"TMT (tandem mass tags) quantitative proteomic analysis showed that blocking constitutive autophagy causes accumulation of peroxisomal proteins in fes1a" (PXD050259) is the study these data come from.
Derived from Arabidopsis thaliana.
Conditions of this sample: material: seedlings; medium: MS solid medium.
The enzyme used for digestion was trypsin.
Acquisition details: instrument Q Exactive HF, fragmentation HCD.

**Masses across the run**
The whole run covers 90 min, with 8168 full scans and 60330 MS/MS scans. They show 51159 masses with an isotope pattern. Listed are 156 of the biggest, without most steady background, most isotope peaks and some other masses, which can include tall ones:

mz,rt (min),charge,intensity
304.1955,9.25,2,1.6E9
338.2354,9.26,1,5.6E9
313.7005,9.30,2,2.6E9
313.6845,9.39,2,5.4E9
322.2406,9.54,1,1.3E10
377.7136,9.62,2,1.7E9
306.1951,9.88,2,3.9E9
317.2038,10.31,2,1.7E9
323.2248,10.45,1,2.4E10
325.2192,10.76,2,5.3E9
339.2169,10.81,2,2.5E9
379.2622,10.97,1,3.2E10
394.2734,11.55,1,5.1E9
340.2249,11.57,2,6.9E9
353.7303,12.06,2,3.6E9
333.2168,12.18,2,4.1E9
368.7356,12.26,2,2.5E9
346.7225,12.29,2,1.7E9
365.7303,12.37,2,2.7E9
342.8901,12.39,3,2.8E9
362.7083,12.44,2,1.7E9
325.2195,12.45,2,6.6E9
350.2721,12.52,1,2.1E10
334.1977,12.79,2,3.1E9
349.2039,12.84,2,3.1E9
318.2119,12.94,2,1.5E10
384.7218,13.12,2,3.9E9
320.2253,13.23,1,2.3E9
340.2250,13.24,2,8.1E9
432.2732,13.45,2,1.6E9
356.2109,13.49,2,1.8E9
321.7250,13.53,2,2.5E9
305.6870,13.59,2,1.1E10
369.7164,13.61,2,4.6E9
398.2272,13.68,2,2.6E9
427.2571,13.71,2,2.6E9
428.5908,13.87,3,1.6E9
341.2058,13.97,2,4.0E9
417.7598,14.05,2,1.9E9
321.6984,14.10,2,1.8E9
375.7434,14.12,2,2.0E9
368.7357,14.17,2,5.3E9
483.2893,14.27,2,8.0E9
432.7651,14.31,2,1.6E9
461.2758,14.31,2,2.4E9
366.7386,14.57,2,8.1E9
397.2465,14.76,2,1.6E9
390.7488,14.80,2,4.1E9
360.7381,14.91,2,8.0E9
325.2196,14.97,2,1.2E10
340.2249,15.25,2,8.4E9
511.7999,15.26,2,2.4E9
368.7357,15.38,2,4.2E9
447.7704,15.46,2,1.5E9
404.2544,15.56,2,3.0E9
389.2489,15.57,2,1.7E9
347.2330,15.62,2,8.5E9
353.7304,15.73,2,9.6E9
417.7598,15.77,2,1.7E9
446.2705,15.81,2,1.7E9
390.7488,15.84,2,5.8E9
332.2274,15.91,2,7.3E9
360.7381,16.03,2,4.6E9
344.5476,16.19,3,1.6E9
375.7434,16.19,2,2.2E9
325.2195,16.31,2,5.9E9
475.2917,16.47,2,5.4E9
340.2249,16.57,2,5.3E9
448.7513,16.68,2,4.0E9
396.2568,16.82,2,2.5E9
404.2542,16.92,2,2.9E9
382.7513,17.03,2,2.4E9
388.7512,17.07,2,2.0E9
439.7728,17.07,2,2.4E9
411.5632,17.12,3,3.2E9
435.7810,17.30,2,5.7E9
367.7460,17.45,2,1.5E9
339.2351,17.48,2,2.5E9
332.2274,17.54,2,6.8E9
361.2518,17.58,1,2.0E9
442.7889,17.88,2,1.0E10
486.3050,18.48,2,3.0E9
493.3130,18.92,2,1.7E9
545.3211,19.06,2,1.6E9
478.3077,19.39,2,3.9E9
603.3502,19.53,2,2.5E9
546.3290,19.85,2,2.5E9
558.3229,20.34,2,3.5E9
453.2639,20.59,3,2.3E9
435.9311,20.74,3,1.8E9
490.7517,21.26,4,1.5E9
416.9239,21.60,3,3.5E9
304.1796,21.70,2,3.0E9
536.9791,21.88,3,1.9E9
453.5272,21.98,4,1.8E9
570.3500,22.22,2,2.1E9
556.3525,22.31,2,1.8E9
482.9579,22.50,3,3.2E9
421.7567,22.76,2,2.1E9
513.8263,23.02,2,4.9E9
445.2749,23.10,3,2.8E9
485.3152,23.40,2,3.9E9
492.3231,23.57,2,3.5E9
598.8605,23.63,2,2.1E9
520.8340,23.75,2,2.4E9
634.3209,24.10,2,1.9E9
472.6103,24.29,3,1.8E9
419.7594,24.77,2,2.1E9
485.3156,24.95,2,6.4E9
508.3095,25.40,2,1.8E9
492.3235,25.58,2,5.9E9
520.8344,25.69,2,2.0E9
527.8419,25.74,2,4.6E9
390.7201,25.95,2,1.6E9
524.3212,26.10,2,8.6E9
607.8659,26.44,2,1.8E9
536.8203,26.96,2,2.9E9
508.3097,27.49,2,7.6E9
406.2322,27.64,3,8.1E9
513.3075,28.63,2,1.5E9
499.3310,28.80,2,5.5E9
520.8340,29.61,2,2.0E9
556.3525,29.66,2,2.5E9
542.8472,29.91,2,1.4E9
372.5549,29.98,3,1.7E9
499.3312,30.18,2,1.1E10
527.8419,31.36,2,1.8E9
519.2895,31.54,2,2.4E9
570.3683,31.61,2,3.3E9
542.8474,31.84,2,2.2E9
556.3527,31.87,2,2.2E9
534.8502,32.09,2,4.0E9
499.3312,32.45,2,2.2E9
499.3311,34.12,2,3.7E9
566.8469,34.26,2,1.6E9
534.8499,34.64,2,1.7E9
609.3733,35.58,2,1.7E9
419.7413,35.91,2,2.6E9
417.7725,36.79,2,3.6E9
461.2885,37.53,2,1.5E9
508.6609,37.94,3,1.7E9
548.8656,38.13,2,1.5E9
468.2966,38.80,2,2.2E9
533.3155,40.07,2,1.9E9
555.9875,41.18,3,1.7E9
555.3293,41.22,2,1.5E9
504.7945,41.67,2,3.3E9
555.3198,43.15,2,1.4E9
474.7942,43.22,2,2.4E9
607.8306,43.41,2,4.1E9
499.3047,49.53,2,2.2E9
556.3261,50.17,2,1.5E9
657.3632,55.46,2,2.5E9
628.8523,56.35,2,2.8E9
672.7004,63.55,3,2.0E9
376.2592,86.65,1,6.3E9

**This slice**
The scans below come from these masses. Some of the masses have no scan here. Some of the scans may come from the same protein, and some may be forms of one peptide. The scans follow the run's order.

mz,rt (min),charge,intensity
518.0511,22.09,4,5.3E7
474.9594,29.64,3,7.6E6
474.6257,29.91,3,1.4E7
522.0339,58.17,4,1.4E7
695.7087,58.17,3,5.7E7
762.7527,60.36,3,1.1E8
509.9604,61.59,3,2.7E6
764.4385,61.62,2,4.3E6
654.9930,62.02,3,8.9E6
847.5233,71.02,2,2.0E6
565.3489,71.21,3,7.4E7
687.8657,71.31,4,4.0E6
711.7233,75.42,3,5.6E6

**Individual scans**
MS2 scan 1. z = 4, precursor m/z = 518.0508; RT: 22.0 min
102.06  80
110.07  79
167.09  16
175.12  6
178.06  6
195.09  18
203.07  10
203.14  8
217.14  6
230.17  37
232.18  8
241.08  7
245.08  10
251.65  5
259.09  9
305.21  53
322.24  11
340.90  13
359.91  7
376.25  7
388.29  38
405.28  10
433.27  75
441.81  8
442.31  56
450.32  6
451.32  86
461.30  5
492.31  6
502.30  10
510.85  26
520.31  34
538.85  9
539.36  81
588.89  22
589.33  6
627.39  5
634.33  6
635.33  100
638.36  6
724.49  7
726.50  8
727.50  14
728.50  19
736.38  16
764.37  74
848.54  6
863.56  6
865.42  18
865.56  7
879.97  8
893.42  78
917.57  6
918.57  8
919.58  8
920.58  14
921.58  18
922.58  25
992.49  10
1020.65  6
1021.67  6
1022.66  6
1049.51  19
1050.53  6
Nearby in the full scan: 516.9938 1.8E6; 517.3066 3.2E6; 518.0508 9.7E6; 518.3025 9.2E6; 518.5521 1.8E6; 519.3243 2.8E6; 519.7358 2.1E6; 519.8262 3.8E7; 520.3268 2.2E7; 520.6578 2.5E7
Potential peptides:
1) (tmtpro)-QSDEEVGHK(tmtpro)K(tmtpro)	0.99
Protein: Eukaryotic translation initiation factor 3 subunit I (TIF3I1, Q38884)
Matched peaks:
102.06  80 imm(E)
110.07  79 imm(H)
167.09  16 GH-CO internal
175.12  6 n/a
178.06  6 n/a
195.09  18 GH internal
203.07  10 SD internal
203.14  8 n/a
217.14  6 n/a
230.17  37 n/a
232.18  8 n/a
241.08  7 EE-H2O internal
245.08  10 DE internal
251.65  5 n/a
259.09  9 EE internal
305.21  53 intact tag
322.24  11 n/a
340.90  13 y3³⁺
359.91  7 y4³⁺
376.25  7 n/a
388.29  38 n/a
405.28  10 a1
433.27  75 b1
441.81  8 n/a
442.31  56 y2²⁺
450.32  6 n/a
451.32  86 y1
461.30  5 n/a
492.31  6 a2
502.30  10 b2-H2O
510.85  26 y3²⁺
520.31  34 b2
538.85  9 n/a
539.36  81 y4²⁺
588.89  22 y5²⁺
589.33  6 n/a
627.39  5 GHK(tmtpro) internal
634.33  6 n/a
635.33  100 b3
638.36  6 n/a
724.49  7 n/a
726.50  8 n/a
727.50  14 n/a
728.50  19 n/a
736.38  16 a4
764.37  74 b4
848.54  6 n/a
863.56  6 n/a
865.42  18 a5
865.56  7 n/a
879.97  8 n/a
893.42  78 b5
917.57  6 n/a
918.57  8 n/a
919.58  8 n/a
920.58  14 n/a
921.58  18 n/a
922.58  25 n/a
992.49  10 b6
1020.65  6 n/a
1021.67  6 n/a
1022.66  6 n/a
1049.51  19 b7
1050.53  6 n/a

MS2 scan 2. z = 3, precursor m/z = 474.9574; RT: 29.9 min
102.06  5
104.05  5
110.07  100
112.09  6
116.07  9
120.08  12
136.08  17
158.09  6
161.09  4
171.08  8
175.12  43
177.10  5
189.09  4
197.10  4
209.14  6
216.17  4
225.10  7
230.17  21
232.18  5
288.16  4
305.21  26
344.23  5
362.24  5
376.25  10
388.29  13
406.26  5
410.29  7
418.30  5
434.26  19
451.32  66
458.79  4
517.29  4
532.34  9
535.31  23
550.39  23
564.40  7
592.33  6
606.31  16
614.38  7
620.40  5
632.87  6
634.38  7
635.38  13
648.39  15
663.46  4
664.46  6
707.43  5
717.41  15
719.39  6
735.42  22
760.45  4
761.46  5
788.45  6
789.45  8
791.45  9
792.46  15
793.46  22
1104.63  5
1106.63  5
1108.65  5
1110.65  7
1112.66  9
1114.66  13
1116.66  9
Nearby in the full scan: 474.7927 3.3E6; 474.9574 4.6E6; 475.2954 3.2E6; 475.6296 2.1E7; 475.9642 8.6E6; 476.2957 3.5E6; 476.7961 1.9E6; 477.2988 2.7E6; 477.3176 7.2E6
Potential peptides:
1) (tmtpro)-ETLSHVK(tmtpro) isolated at M+1	0.99
Protein: Cytochrome P450 71B28 (CYP71B28, Q9SAE3) (or a close relative)
Matched peaks:
102.06  5 imm(E)
104.05  5 n/a
110.07  100 imm(H)
112.09  6 n/a
116.07  9 n/a
120.08  12 n/a
136.08  17 n/a
158.09  6 n/a
161.09  4 n/a
171.08  8 n/a
175.12  43 n/a
177.10  5 n/a
189.09  4 n/a
197.10  4 n/a
209.14  6 n/a
216.17  4 n/a
225.10  7 n/a
230.17  21 n/a
232.18  5 n/a
288.16  4 n/a
305.21  26 intact tag
344.23  5 y3²⁺
362.24  5 n/a
376.25  10 n/a
388.29  13 n/a
406.26  5 a1
410.29  7 n/a
418.30  5 n/a
434.26  19 b1
451.32  66 y1
458.79  4 n/a
517.29  4 b2-H2O
532.34  9 n/a
535.31  23 b2
550.39  23 y2
564.40  7 n/a
592.33  6 n/a
606.31  16 n/a
614.38  7 n/a
620.40  5 a3
632.87  6 n/a
634.38  7 n/a
635.38  13 n/a
648.39  15 b3
663.46  4 n/a
664.46  6 n/a
707.43  5 a4
717.41  15 b4-H2O
719.39  6 n/a
735.42  22 b4
760.45  4 n/a
761.46  5 n/a
788.45  6 n/a
789.45  8 n/a
791.45  9 n/a
792.46  15 n/a
793.46  22 n/a
1104.63  5 n/a
1106.63  5 n/a
1108.65  5 n/a
1110.65  7 n/a
1112.66  9 n/a
1114.66  13 n/a
1116.66  9 n/a

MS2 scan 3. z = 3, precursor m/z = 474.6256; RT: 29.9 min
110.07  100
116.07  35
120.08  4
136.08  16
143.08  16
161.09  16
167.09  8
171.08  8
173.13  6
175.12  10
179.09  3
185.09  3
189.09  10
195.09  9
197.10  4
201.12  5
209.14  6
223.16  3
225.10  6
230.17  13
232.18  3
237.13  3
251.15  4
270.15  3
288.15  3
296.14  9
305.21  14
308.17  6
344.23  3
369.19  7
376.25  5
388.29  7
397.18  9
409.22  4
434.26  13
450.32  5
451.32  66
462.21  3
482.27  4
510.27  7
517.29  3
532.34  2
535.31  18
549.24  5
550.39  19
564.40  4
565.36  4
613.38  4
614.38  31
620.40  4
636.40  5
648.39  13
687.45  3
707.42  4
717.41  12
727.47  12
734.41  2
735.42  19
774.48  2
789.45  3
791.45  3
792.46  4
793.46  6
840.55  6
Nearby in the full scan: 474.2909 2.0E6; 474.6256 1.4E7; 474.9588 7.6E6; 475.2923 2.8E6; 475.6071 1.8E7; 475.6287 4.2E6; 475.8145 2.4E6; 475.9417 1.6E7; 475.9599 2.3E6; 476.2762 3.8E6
Potential peptides:
1) (tmtpro)-ETLSHVK(tmtpro)	0.99
Protein: Cytochrome P450 71B28 (CYP71B28, Q9SAE3) (or a close relative)
Matched peaks:
110.07  100 imm(H)
116.07  35 n/a
120.08  4 n/a
136.08  16 n/a
143.08  16 n/a
161.09  16 n/a
167.09  8 n/a
171.08  8 n/a
173.13  6 LS-CO internal
175.12  10 n/a
179.09  3 n/a
185.09  3 n/a
189.09  10 n/a
195.09  9 n/a
197.10  4 SH-CO internal
201.12  5 LS internal
209.14  6 HV-CO internal
223.16  3 n/a
225.10  6 SH internal
230.17  13 n/a
232.18  3 n/a
237.13  3 HV internal
251.15  4 n/a
270.15  3 n/a
288.15  3 n/a
296.14  9 n/a
305.21  14 intact tag
308.17  6 n/a
344.23  3 y3²⁺
369.19  7 n/a
376.25  5 n/a
388.29  7 n/a
397.18  9 n/a
409.22  4 n/a
434.26  13 b1
450.32  5 n/a
451.32  66 y1
462.21  3 n/a
482.27  4 n/a
510.27  7 n/a
517.29  3 b2-H2O
532.34  2 n/a
535.31  18 b2
549.24  5 n/a
550.39  19 y2
564.40  4 n/a
565.36  4 n/a
613.38  4 n/a
614.38  31 n/a
620.40  4 a3
636.40  5 n/a
648.39  13 b3
687.45  3 y3
707.42  4 a4
717.41  12 b4-H2O
727.47  12 n/a
734.41  2 n/a
735.42  19 b4
774.48  2 y4
789.45  3 n/a
791.45  3 n/a
792.46  4 n/a
793.46  6 n/a
840.55  6 n/a

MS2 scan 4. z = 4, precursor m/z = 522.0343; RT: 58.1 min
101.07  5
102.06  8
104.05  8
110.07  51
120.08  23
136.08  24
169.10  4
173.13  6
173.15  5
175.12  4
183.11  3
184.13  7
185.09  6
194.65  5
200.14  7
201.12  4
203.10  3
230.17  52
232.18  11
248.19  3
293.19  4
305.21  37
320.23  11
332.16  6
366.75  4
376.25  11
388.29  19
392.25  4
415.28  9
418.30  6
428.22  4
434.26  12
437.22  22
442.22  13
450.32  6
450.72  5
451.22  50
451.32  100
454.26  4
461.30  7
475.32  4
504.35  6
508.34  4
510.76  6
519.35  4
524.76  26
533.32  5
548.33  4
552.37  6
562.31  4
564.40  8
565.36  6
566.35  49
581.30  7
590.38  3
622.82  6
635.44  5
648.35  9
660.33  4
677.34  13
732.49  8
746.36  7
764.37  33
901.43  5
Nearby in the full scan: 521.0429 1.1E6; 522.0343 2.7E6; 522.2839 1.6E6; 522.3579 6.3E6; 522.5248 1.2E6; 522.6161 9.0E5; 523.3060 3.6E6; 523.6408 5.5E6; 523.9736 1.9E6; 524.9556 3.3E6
Potential peptides:
1) (tmtpro)-AADDSHFLTGSLDK(tmtpro)	0.99
Protein: Eukaryotic translation initiation factor 3 subunit I (TIF3I1, Q38884)
Matched peaks:
101.07  5 n/a
102.06  8 n/a
104.05  8 n/a
110.07  51 imm(H)
120.08  23 imm(F)
136.08  24 n/a
169.10  4 n/a
173.13  6 SL-CO internal
173.15  5 n/a
175.12  4 n/a
183.11  3 SL-H2O internal
184.13  7 n/a
185.09  6 n/a
194.65  5 n/a
200.14  7 n/a
201.12  4 SL internal
203.10  3 n/a
230.17  52 n/a
232.18  11 n/a
248.19  3 n/a
293.19  4 n/a
305.21  37 intact tag
320.23  11 n/a
332.16  6 n/a
366.75  4 n/a
376.25  11 b1
388.29  19 n/a
392.25  4 n/a
415.28  9 n/a
418.30  6 n/a
428.22  4 n/a
434.26  12 n/a
437.22  22 n/a
442.22  13 b6-H2O²⁺
450.32  6 n/a
450.72  5 n/a
451.22  50 b6²⁺
451.32  100 y1
454.26  4 n/a
461.30  7 n/a
475.32  4 n/a
504.35  6 n/a
508.34  4 n/a
510.76  6 n/a
519.35  4 n/a
524.76  26 b7²⁺
533.32  5 n/a
548.33  4 y2-H2O
552.37  6 n/a
562.31  4 b3
564.40  8 n/a
565.36  6 n/a
566.35  49 y2
581.30  7 b8²⁺
590.38  3 n/a
622.82  6 b9-H2O²⁺
635.44  5 n/a
648.35  9 n/a
660.33  4 b10²⁺
677.34  13 b4
732.49  8 n/a
746.36  7 b5-H2O
764.37  33 b5
901.43  5 b6

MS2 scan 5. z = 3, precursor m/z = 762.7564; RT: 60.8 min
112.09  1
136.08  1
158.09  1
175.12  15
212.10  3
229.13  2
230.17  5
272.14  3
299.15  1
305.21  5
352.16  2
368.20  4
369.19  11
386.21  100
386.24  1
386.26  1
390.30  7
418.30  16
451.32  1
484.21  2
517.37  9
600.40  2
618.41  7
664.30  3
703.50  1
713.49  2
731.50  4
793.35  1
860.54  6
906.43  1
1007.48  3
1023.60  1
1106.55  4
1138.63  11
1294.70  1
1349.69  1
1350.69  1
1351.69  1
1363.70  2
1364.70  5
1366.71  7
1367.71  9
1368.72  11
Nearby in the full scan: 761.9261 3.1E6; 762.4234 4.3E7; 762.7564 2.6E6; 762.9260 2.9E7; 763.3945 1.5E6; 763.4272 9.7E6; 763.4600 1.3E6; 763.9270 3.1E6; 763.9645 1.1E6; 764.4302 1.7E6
Potential peptides: no confident match

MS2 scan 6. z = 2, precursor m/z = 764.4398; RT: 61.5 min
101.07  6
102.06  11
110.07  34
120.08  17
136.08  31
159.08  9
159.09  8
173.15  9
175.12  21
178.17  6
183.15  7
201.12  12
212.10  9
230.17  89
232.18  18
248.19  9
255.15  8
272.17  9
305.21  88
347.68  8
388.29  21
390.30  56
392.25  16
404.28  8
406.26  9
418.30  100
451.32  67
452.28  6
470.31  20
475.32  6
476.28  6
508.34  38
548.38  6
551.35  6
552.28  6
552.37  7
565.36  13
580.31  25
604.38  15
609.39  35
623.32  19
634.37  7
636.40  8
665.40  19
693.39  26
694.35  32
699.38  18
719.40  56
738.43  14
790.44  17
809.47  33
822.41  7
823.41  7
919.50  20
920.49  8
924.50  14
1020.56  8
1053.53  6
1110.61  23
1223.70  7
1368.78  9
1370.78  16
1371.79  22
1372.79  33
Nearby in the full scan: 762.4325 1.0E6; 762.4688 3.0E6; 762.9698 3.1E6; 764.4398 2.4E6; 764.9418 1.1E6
Potential peptides:
1) (tmtpro)-IWDAETGK(tmtpro)	0.99
Protein: Eukaryotic translation initiation factor 3 subunit I (TIF3I1, Q38884)
Matched peaks:
101.07  6 n/a
102.06  11 imm(E)
110.07  34 n/a
120.08  17 n/a
136.08  31 n/a
159.08  9 n/a
159.09  8 imm(W)
173.15  9 n/a
175.12  21 n/a
178.17  6 n/a
183.15  7 n/a
201.12  12 n/a
212.10  9 n/a
230.17  89 n/a
232.18  18 n/a
248.19  9 n/a
255.15  8 n/a
272.17  9 n/a
305.21  88 intact tag
347.68  8 n/a
388.29  21 n/a
390.30  56 a1
392.25  16 n/a
404.28  8 n/a
406.26  9 n/a
418.30  100 b1
451.32  67 y1
452.28  6 n/a
470.31  20 n/a
475.32  6 n/a
476.28  6 n/a
508.34  38 y2
548.38  6 n/a
551.35  6 n/a
552.28  6 n/a
552.37  7 n/a
565.36  13 n/a
580.31  25 n/a
604.38  15 b2
609.39  35 y3
623.32  19 n/a
634.37  7 n/a
636.40  8 n/a
665.40  19 n/a
693.39  26 n/a
694.35  32 n/a
699.38  18 n/a
719.40  56 b3
738.43  14 y4
790.44  17 b4
809.47  33 y5
822.41  7 n/a
823.41  7 n/a
919.50  20 n/a
920.49  8 n/a
924.50  14 y6
1020.56  8 n/a
1053.53  6 n/a
1110.61  23 n/a
1223.70  7 n/a
1368.78  9 n/a
1370.78  16 n/a
1371.79  22 n/a
1372.79  33 n/a

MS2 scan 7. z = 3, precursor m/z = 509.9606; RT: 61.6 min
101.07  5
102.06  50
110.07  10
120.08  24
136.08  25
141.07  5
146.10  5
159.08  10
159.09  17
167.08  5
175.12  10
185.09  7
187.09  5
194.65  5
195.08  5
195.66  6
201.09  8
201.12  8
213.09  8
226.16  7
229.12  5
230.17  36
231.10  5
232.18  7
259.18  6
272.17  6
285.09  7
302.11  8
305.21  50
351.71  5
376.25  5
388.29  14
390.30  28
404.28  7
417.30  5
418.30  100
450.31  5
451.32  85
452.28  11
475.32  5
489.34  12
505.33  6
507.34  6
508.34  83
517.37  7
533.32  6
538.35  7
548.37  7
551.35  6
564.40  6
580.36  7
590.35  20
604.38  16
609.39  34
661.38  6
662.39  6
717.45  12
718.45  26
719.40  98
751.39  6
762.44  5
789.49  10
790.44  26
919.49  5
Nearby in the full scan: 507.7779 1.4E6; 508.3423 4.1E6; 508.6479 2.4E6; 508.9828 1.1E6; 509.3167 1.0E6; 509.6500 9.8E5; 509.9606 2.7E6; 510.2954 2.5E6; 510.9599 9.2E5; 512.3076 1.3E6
The same neutral mass as scan 6, at another charge and at about the same time. Recurring here: that scan's b1, b2, b3, b4, y1, y2 and y3.
Potential peptides:
1) (tmtpro)-IWDAETGK(tmtpro)	0.99
Protein: Eukaryotic translation initiation factor 3 subunit I (TIF3I1, Q38884)
Matched peaks:
101.07  5 n/a
102.06  50 imm(E)
110.07  10 n/a
120.08  24 n/a
136.08  25 n/a
141.07  5 TG-H2O internal
146.10  5 n/a
159.08  10 TG internal
159.09  17 imm(W)
167.08  5 n/a
175.12  10 n/a
185.09  7 n/a
187.09  5 n/a
194.65  5 n/a
195.08  5 n/a
195.66  6 n/a
201.09  8 AE internal
201.12  8 n/a
213.09  8 ET-H2O internal
226.16  7 y1²⁺
229.12  5 n/a
230.17  36 n/a
231.10  5 ET internal
232.18  7 n/a
259.18  6 n/a
272.17  6 n/a
285.09  7 n/a
302.11  8 WD internal
305.21  50 intact tag
351.71  5 n/a
376.25  5 n/a
388.29  14 n/a
390.30  28 a1
404.28  7 n/a
417.30  5 n/a
418.30  100 b1
450.31  5 n/a
451.32  85 y1
452.28  11 n/a
475.32  5 n/a
489.34  12 n/a
505.33  6 n/a
507.34  6 n/a
508.34  83 y2
517.37  7 n/a
533.32  6 n/a
538.35  7 n/a
548.37  7 n/a
551.35  6 n/a
564.40  6 n/a
580.36  7 n/a
590.35  20 n/a
604.38  16 b2
609.39  34 y3
661.38  6 n/a
662.39  6 n/a
717.45  12 n/a
718.45  26 n/a
719.40  98 b3
751.39  6 n/a
762.44  5 n/a
789.49  10 n/a
790.44  26 b4
919.49  5 b5

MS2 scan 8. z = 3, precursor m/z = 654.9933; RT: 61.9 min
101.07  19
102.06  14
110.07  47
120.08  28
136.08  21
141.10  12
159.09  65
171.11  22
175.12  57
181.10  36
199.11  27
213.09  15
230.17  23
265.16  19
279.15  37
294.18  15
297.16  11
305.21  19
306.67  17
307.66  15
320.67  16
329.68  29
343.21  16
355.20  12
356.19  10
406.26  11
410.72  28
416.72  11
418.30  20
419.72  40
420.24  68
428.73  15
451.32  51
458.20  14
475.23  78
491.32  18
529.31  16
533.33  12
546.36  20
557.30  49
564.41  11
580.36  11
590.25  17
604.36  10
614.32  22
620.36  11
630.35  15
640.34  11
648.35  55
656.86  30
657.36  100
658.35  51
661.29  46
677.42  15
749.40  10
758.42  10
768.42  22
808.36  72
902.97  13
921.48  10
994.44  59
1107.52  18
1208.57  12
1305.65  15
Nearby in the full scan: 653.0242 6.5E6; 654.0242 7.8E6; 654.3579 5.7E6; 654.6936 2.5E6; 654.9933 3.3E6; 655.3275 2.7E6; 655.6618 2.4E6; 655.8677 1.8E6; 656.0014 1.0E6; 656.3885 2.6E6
Potential peptides:
1) (tmtpro)-DHTPTLWFADNGER	0.99
Protein: Eukaryotic translation initiation factor 3 subunit I (TIF3I1, Q38884)
Matched peaks:
101.07  19 n/a
102.06  14 imm(E)
110.07  47 imm(H)
120.08  28 imm(F)
136.08  21 n/a
141.10  12 n/a
159.09  65 imm(W)
171.11  22 TP-CO internal
175.12  57 y1
181.10  36 y3²⁺
199.11  27 TP internal
213.09  15 n/a
230.17  23 n/a
265.16  19 n/a
279.15  37 b2²⁺
294.18  15 n/a
297.16  11 n/a
305.21  19 intact tag
306.67  17 n/a
307.66  15 n/a
320.67  16 b3-H2O²⁺
329.68  29 b3²⁺
343.21  16 n/a
355.20  12 n/a
356.19  10 n/a
406.26  11 n/a
410.72  28 n/a
416.72  11 n/a
418.30  20 n/a
419.72  40 b5-H2O²⁺
420.24  68 b1
428.73  15 b5²⁺
451.32  51 n/a
458.20  14 y4-NH3
475.23  78 y4
491.32  18 n/a
529.31  16 a2
533.33  12 n/a
546.36  20 n/a
557.30  49 b2
564.41  11 n/a
580.36  11 n/a
590.25  17 y5
604.36  10 n/a
614.32  22 n/a
620.36  11 n/a
630.35  15 a3
640.34  11 b3-H2O
648.35  55 n/a
656.86  30 n/a
657.36  100 n/a
658.35  51 b3
661.29  46 y6
677.42  15 n/a
749.40  10 n/a
758.42  10 n/a
768.42  22 n/a
808.36  72 y7
902.97  13 n/a
921.48  10 n/a
994.44  59 y8
1107.52  18 y9
1208.57  12 y10
1305.65  15 n/a

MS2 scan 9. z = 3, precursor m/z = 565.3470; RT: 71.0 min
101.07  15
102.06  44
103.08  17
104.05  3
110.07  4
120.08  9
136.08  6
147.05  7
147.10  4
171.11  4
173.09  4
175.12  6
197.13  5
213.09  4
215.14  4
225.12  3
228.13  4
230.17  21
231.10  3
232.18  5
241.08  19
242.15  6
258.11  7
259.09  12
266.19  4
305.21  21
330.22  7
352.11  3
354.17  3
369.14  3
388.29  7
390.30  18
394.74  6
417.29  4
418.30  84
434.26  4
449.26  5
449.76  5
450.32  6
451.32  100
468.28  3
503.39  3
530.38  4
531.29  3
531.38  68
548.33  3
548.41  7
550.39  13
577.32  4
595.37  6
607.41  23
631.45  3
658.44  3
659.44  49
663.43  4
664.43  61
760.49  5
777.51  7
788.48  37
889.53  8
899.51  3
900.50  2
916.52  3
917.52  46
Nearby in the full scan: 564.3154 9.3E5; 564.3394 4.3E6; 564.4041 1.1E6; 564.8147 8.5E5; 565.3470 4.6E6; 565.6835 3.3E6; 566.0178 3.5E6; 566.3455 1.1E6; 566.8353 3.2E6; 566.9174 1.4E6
Potential peptides:
1) (tmtpro)-ILQEEIGGVK(tmtpro)	0.99
Protein: Eukaryotic translation initiation factor 3 subunit I (TIF3I1, Q38884)
Matched peaks:
101.07  15 imm(Q)
102.06  44 imm(E)
103.08  17 n/a
104.05  3 n/a
110.07  4 n/a
120.08  9 n/a
136.08  6 n/a
147.05  7 n/a
147.10  4 n/a
171.11  4 IG internal
173.09  4 n/a
175.12  6 n/a
197.13  5 n/a
213.09  4 n/a
215.14  4 n/a
225.12  3 n/a
228.13  4 IGG internal
230.17  21 n/a
231.10  3 EE-CO internal
232.18  5 n/a
241.08  19 EE-H2O internal
242.15  6 LQ internal
258.11  7 QE internal
259.09  12 EE internal
266.19  4 n/a
305.21  21 intact tag
330.22  7 n/a
352.11  3 n/a
354.17  3 n/a
369.14  3 n/a
388.29  7 n/a
390.30  18 a1
394.74  6 n/a
417.29  4 n/a
418.30  84 b1
434.26  4 n/a
449.26  5 n/a
449.76  5 n/a
450.32  6 n/a
451.32  100 y1
468.28  3 n/a
503.39  3 a2
530.38  4 n/a
531.29  3 n/a
531.38  68 b2
548.33  3 n/a
548.41  7 n/a
550.39  13 y2
577.32  4 n/a
595.37  6 n/a
607.41  23 y3
631.45  3 n/a
658.44  3 n/a
659.44  49 b3
663.43  4 n/a
664.43  61 y4
760.49  5 y5-NH3
777.51  7 y5
788.48  37 b4
889.53  8 y6-NH3
899.51  3 b5-H2O
900.50  2 b5-NH3
916.52  3 n/a
917.52  46 b5

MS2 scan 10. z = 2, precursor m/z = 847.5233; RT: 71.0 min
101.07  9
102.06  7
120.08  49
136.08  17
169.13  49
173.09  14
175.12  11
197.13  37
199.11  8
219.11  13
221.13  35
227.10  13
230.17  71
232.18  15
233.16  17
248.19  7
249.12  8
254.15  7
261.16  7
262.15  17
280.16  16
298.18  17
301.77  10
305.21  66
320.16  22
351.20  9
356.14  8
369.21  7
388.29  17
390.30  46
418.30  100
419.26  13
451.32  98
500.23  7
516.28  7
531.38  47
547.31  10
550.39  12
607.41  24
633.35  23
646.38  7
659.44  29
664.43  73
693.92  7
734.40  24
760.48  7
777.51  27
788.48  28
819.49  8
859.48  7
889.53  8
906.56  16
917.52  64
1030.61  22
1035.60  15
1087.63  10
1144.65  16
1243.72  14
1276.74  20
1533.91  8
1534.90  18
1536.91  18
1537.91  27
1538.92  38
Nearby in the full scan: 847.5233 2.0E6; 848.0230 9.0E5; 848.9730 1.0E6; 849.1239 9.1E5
The same neutral mass as scan 9, in a different charge state and at about the same time. Shared peaks include that scan's b3, b4, b5, y1, y2, y3, y4 and y5.
Potential peptides:
1) (tmtpro)-ILQEEIGGVK(tmtpro)	0.99
Protein: Eukaryotic translation initiation factor 3 subunit I (TIF3I1, Q38884)
Matched peaks:
101.07  9 imm(Q)
102.06  7 imm(E)
120.08  49 n/a
136.08  17 n/a
169.13  49 n/a
173.09  14 n/a
175.12  11 n/a
197.13  37 n/a
199.11  8 n/a
219.11  13 n/a
221.13  35 n/a
227.10  13 n/a
230.17  71 n/a
232.18  15 n/a
233.16  17 n/a
248.19  7 n/a
249.12  8 n/a
254.15  7 n/a
261.16  7 n/a
262.15  17 n/a
280.16  16 n/a
298.18  17 n/a
301.77  10 n/a
305.21  66 intact tag
320.16  22 n/a
351.20  9 n/a
356.14  8 n/a
369.21  7 n/a
388.29  17 n/a
390.30  46 a1
418.30  100 b1
419.26  13 n/a
451.32  98 y1
500.23  7 LQEE internal
516.28  7 n/a
531.38  47 b2
547.31  10 n/a
550.39  12 y2
607.41  24 y3
633.35  23 n/a
646.38  7 n/a
659.44  29 b3
664.43  73 y4
693.92  7 n/a
734.40  24 n/a
760.48  7 y5-NH3
777.51  27 y5
788.48  28 b4
819.49  8 n/a
859.48  7 n/a
889.53  8 y6-NH3
906.56  16 y6
917.52  64 b5
1030.61  22 b6
1035.60  15 y7
1087.63  10 b7
1144.65  16 b8
1243.72  14 b9
1276.74  20 y9
1533.91  8 n/a
1534.90  18 n/a
1536.91  18 n/a
1537.91  27 n/a
1538.92  38 n/a

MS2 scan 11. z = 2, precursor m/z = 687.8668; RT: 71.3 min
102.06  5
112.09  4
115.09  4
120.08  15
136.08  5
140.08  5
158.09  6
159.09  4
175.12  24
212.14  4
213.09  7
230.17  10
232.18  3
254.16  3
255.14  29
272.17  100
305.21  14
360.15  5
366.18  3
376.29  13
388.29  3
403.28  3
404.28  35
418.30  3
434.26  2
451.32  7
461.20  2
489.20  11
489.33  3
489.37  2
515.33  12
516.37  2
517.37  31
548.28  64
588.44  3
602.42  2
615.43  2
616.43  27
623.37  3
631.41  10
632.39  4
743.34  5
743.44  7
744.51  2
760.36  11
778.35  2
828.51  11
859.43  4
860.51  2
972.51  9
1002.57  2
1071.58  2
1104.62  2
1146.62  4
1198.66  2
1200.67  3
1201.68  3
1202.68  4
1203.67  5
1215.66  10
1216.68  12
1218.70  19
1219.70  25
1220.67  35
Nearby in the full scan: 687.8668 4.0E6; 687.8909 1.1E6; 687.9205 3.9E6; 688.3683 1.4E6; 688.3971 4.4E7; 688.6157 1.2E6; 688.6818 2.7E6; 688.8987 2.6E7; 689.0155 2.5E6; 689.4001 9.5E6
Potential peptides: no confident match
Some peaks fit a peptide that may have been co-isolated: (tmtpro)-VIVPDFEPR (2+, m/z 688.40): y1 175.12, y2 272.17, b2 517.37, y4 548.28, b3 616.43, y6 760.36, b5 828.51, y7 859.43, y8 972.51, b7 1104.62, b8 1201.68

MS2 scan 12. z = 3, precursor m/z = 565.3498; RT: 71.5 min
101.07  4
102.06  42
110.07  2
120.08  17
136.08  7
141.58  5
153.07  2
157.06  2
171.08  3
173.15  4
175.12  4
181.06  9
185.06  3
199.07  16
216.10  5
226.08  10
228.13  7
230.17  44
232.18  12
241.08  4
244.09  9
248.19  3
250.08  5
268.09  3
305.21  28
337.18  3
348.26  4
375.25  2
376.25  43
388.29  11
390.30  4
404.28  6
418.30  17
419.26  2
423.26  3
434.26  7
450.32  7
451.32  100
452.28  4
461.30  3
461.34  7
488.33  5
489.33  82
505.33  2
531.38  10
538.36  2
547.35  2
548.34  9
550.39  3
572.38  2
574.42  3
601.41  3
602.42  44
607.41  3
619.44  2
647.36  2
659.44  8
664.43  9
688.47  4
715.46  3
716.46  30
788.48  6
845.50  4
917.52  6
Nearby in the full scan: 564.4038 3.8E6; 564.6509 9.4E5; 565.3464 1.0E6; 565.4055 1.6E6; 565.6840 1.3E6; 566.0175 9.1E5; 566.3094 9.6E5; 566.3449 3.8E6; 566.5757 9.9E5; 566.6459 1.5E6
Same neutral mass as scan 10, in a different charge state. The peaks in common include scan 10's b2, b3, b4, b5, y1, y2, y3 and y4.
Potential peptides:
1) (tmtpro)-ILQEEIGGVK(tmtpro)	0.99
Protein: Eukaryotic translation initiation factor 3 subunit I (TIF3I1, Q38884)
Matched peaks:
101.07  4 imm(Q)
102.06  42 imm(E)
110.07  2 n/a
120.08  17 n/a
136.08  7 n/a
141.58  5 n/a
153.07  2 n/a
157.06  2 n/a
171.08  3 n/a
173.15  4 n/a
175.12  4 n/a
181.06  9 n/a
185.06  3 n/a
199.07  16 n/a
216.10  5 n/a
226.08  10 n/a
228.13  7 IGG internal
230.17  44 n/a
232.18  12 n/a
241.08  4 n/a
244.09  9 n/a
248.19  3 n/a
250.08  5 n/a
268.09  3 n/a
305.21  28 intact tag
337.18  3 n/a
348.26  4 n/a
375.25  2 n/a
376.25  43 n/a
388.29  11 n/a
390.30  4 a1
404.28  6 n/a
418.30  17 b1
419.26  2 n/a
423.26  3 n/a
434.26  7 n/a
450.32  7 n/a
451.32  100 y1
452.28  4 n/a
461.30  3 n/a
461.34  7 n/a
488.33  5 n/a
489.33  82 n/a
505.33  2 n/a
531.38  10 b2
538.36  2 n/a
547.35  2 n/a
548.34  9 n/a
550.39  3 y2
572.38  2 n/a
574.42  3 n/a
601.41  3 n/a
602.42  44 n/a
607.41  3 y3
619.44  2 n/a
647.36  2 n/a
659.44  8 b3
664.43  9 y4
688.47  4 n/a
715.46  3 n/a
716.46  30 n/a
788.48  6 b4
845.50  4 n/a
917.52  6 b5

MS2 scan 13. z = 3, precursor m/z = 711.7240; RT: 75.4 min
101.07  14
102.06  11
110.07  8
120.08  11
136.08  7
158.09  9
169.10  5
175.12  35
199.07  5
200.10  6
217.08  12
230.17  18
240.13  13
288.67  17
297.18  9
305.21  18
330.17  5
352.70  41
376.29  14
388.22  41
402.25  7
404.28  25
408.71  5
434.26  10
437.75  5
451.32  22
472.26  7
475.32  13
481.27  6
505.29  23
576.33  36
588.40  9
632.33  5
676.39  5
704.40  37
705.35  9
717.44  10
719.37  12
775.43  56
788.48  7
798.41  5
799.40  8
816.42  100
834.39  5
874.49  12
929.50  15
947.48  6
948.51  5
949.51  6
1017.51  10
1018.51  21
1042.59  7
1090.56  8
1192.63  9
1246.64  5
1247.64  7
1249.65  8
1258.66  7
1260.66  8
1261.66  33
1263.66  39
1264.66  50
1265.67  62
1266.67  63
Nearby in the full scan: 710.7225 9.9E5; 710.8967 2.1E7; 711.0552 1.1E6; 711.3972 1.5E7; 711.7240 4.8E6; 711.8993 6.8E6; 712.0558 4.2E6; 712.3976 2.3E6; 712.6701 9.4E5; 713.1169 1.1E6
Potential peptides:
1) (tmtpro)-EAAQAVSELIPSTENLR isolated at M+1	0.99
Protein: RAN GTPase-activating protein 2 (RANGAP2, Q9M651)
Matched peaks:
101.07  14 imm(Q)
102.06  11 imm(E)
110.07  8 n/a
120.08  11 n/a
136.08  7 n/a
158.09  9 y1-NH3
169.10  5 n/a
175.12  35 y1
199.07  5 n/a
200.10  6 n/a
217.08  12 n/a
230.17  18 n/a
240.13  13 n/a
288.67  17 n/a
297.18  9 n/a
305.21  18 intact tag
330.17  5 SEL internal
352.70  41 n/a
376.29  14 n/a
388.22  41 n/a
402.25  7 y3
404.28  25 n/a
408.71  5 y7²⁺
434.26  10 b1
437.75  5 n/a
451.32  22 n/a
472.26  7 n/a
475.32  13 n/a
481.27  6 n/a
505.29  23 b2
576.33  36 b3
588.40  9 n/a
632.33  5 y5
676.39  5 n/a
704.40  37 n/a
705.35  9 n/a
717.44  10 n/a
719.37  12 y6
775.43  56 b5
788.48  7 n/a
798.41  5 y7-H2O
799.40  8 y7-NH3
816.42  100 y7
834.39  5 n/a
874.49  12 b6
929.50  15 y8
947.48  6 n/a
948.51  5 n/a
949.51  6 n/a
1017.51  10 n/a
1018.51  21 n/a
1042.59  7 y9
1090.56  8 b8
1192.63  9 n/a
1246.64  5 n/a
1247.64  7 n/a
1249.65  8 n/a
1258.66  7 y11
1260.66  8 n/a
1261.66  33 n/a
1263.66  39 n/a
1264.66  50 n/a
1265.67  62 n/a
1266.67  63 n/a

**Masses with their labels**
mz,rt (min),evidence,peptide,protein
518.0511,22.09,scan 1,(tmtpro)-QSDEEVGHK(tmtpro)K(tmtpro),TIF3I1
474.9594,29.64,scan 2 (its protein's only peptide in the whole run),(tmtpro)-ETLSHVK(tmtpro) isolated at M+1,CYP71B28 (or a close relative) (rests on one peptide)
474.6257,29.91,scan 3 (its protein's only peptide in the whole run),(tmtpro)-ETLSHVK(tmtpro),CYP71B28 (or a close relative) (rests on one peptide)
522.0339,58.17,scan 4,(tmtpro)-AADDSHFLTGSLDK(tmtpro),TIF3I1
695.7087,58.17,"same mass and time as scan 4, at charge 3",(tmtpro)-AADDSHFLTGSLDK(tmtpro),TIF3I1
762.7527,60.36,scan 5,unassigned,-
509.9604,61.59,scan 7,(tmtpro)-IWDAETGK(tmtpro),TIF3I1
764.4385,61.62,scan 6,(tmtpro)-IWDAETGK(tmtpro),TIF3I1
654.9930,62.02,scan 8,(tmtpro)-DHTPTLWFADNGER,TIF3I1
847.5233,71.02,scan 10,(tmtpro)-ILQEEIGGVK(tmtpro),TIF3I1
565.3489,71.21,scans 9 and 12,(tmtpro)-ILQEEIGGVK(tmtpro),TIF3I1
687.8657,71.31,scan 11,unassigned,-
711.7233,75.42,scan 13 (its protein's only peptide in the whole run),(tmtpro)-EAAQAVSELIPSTENLR isolated at M+1,RANGAP2 (rests on one peptide)

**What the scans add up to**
- Scans 1, 4, 6, 7, 8, 9, 10 and 12: 5 peptides of Eukaryotic translation initiation factor 3 subunit I (TIF3I1, Q38884). These scans cover residues 31-44, 174-181, 185-194, 202-215 and 278-287 of its 328 residues.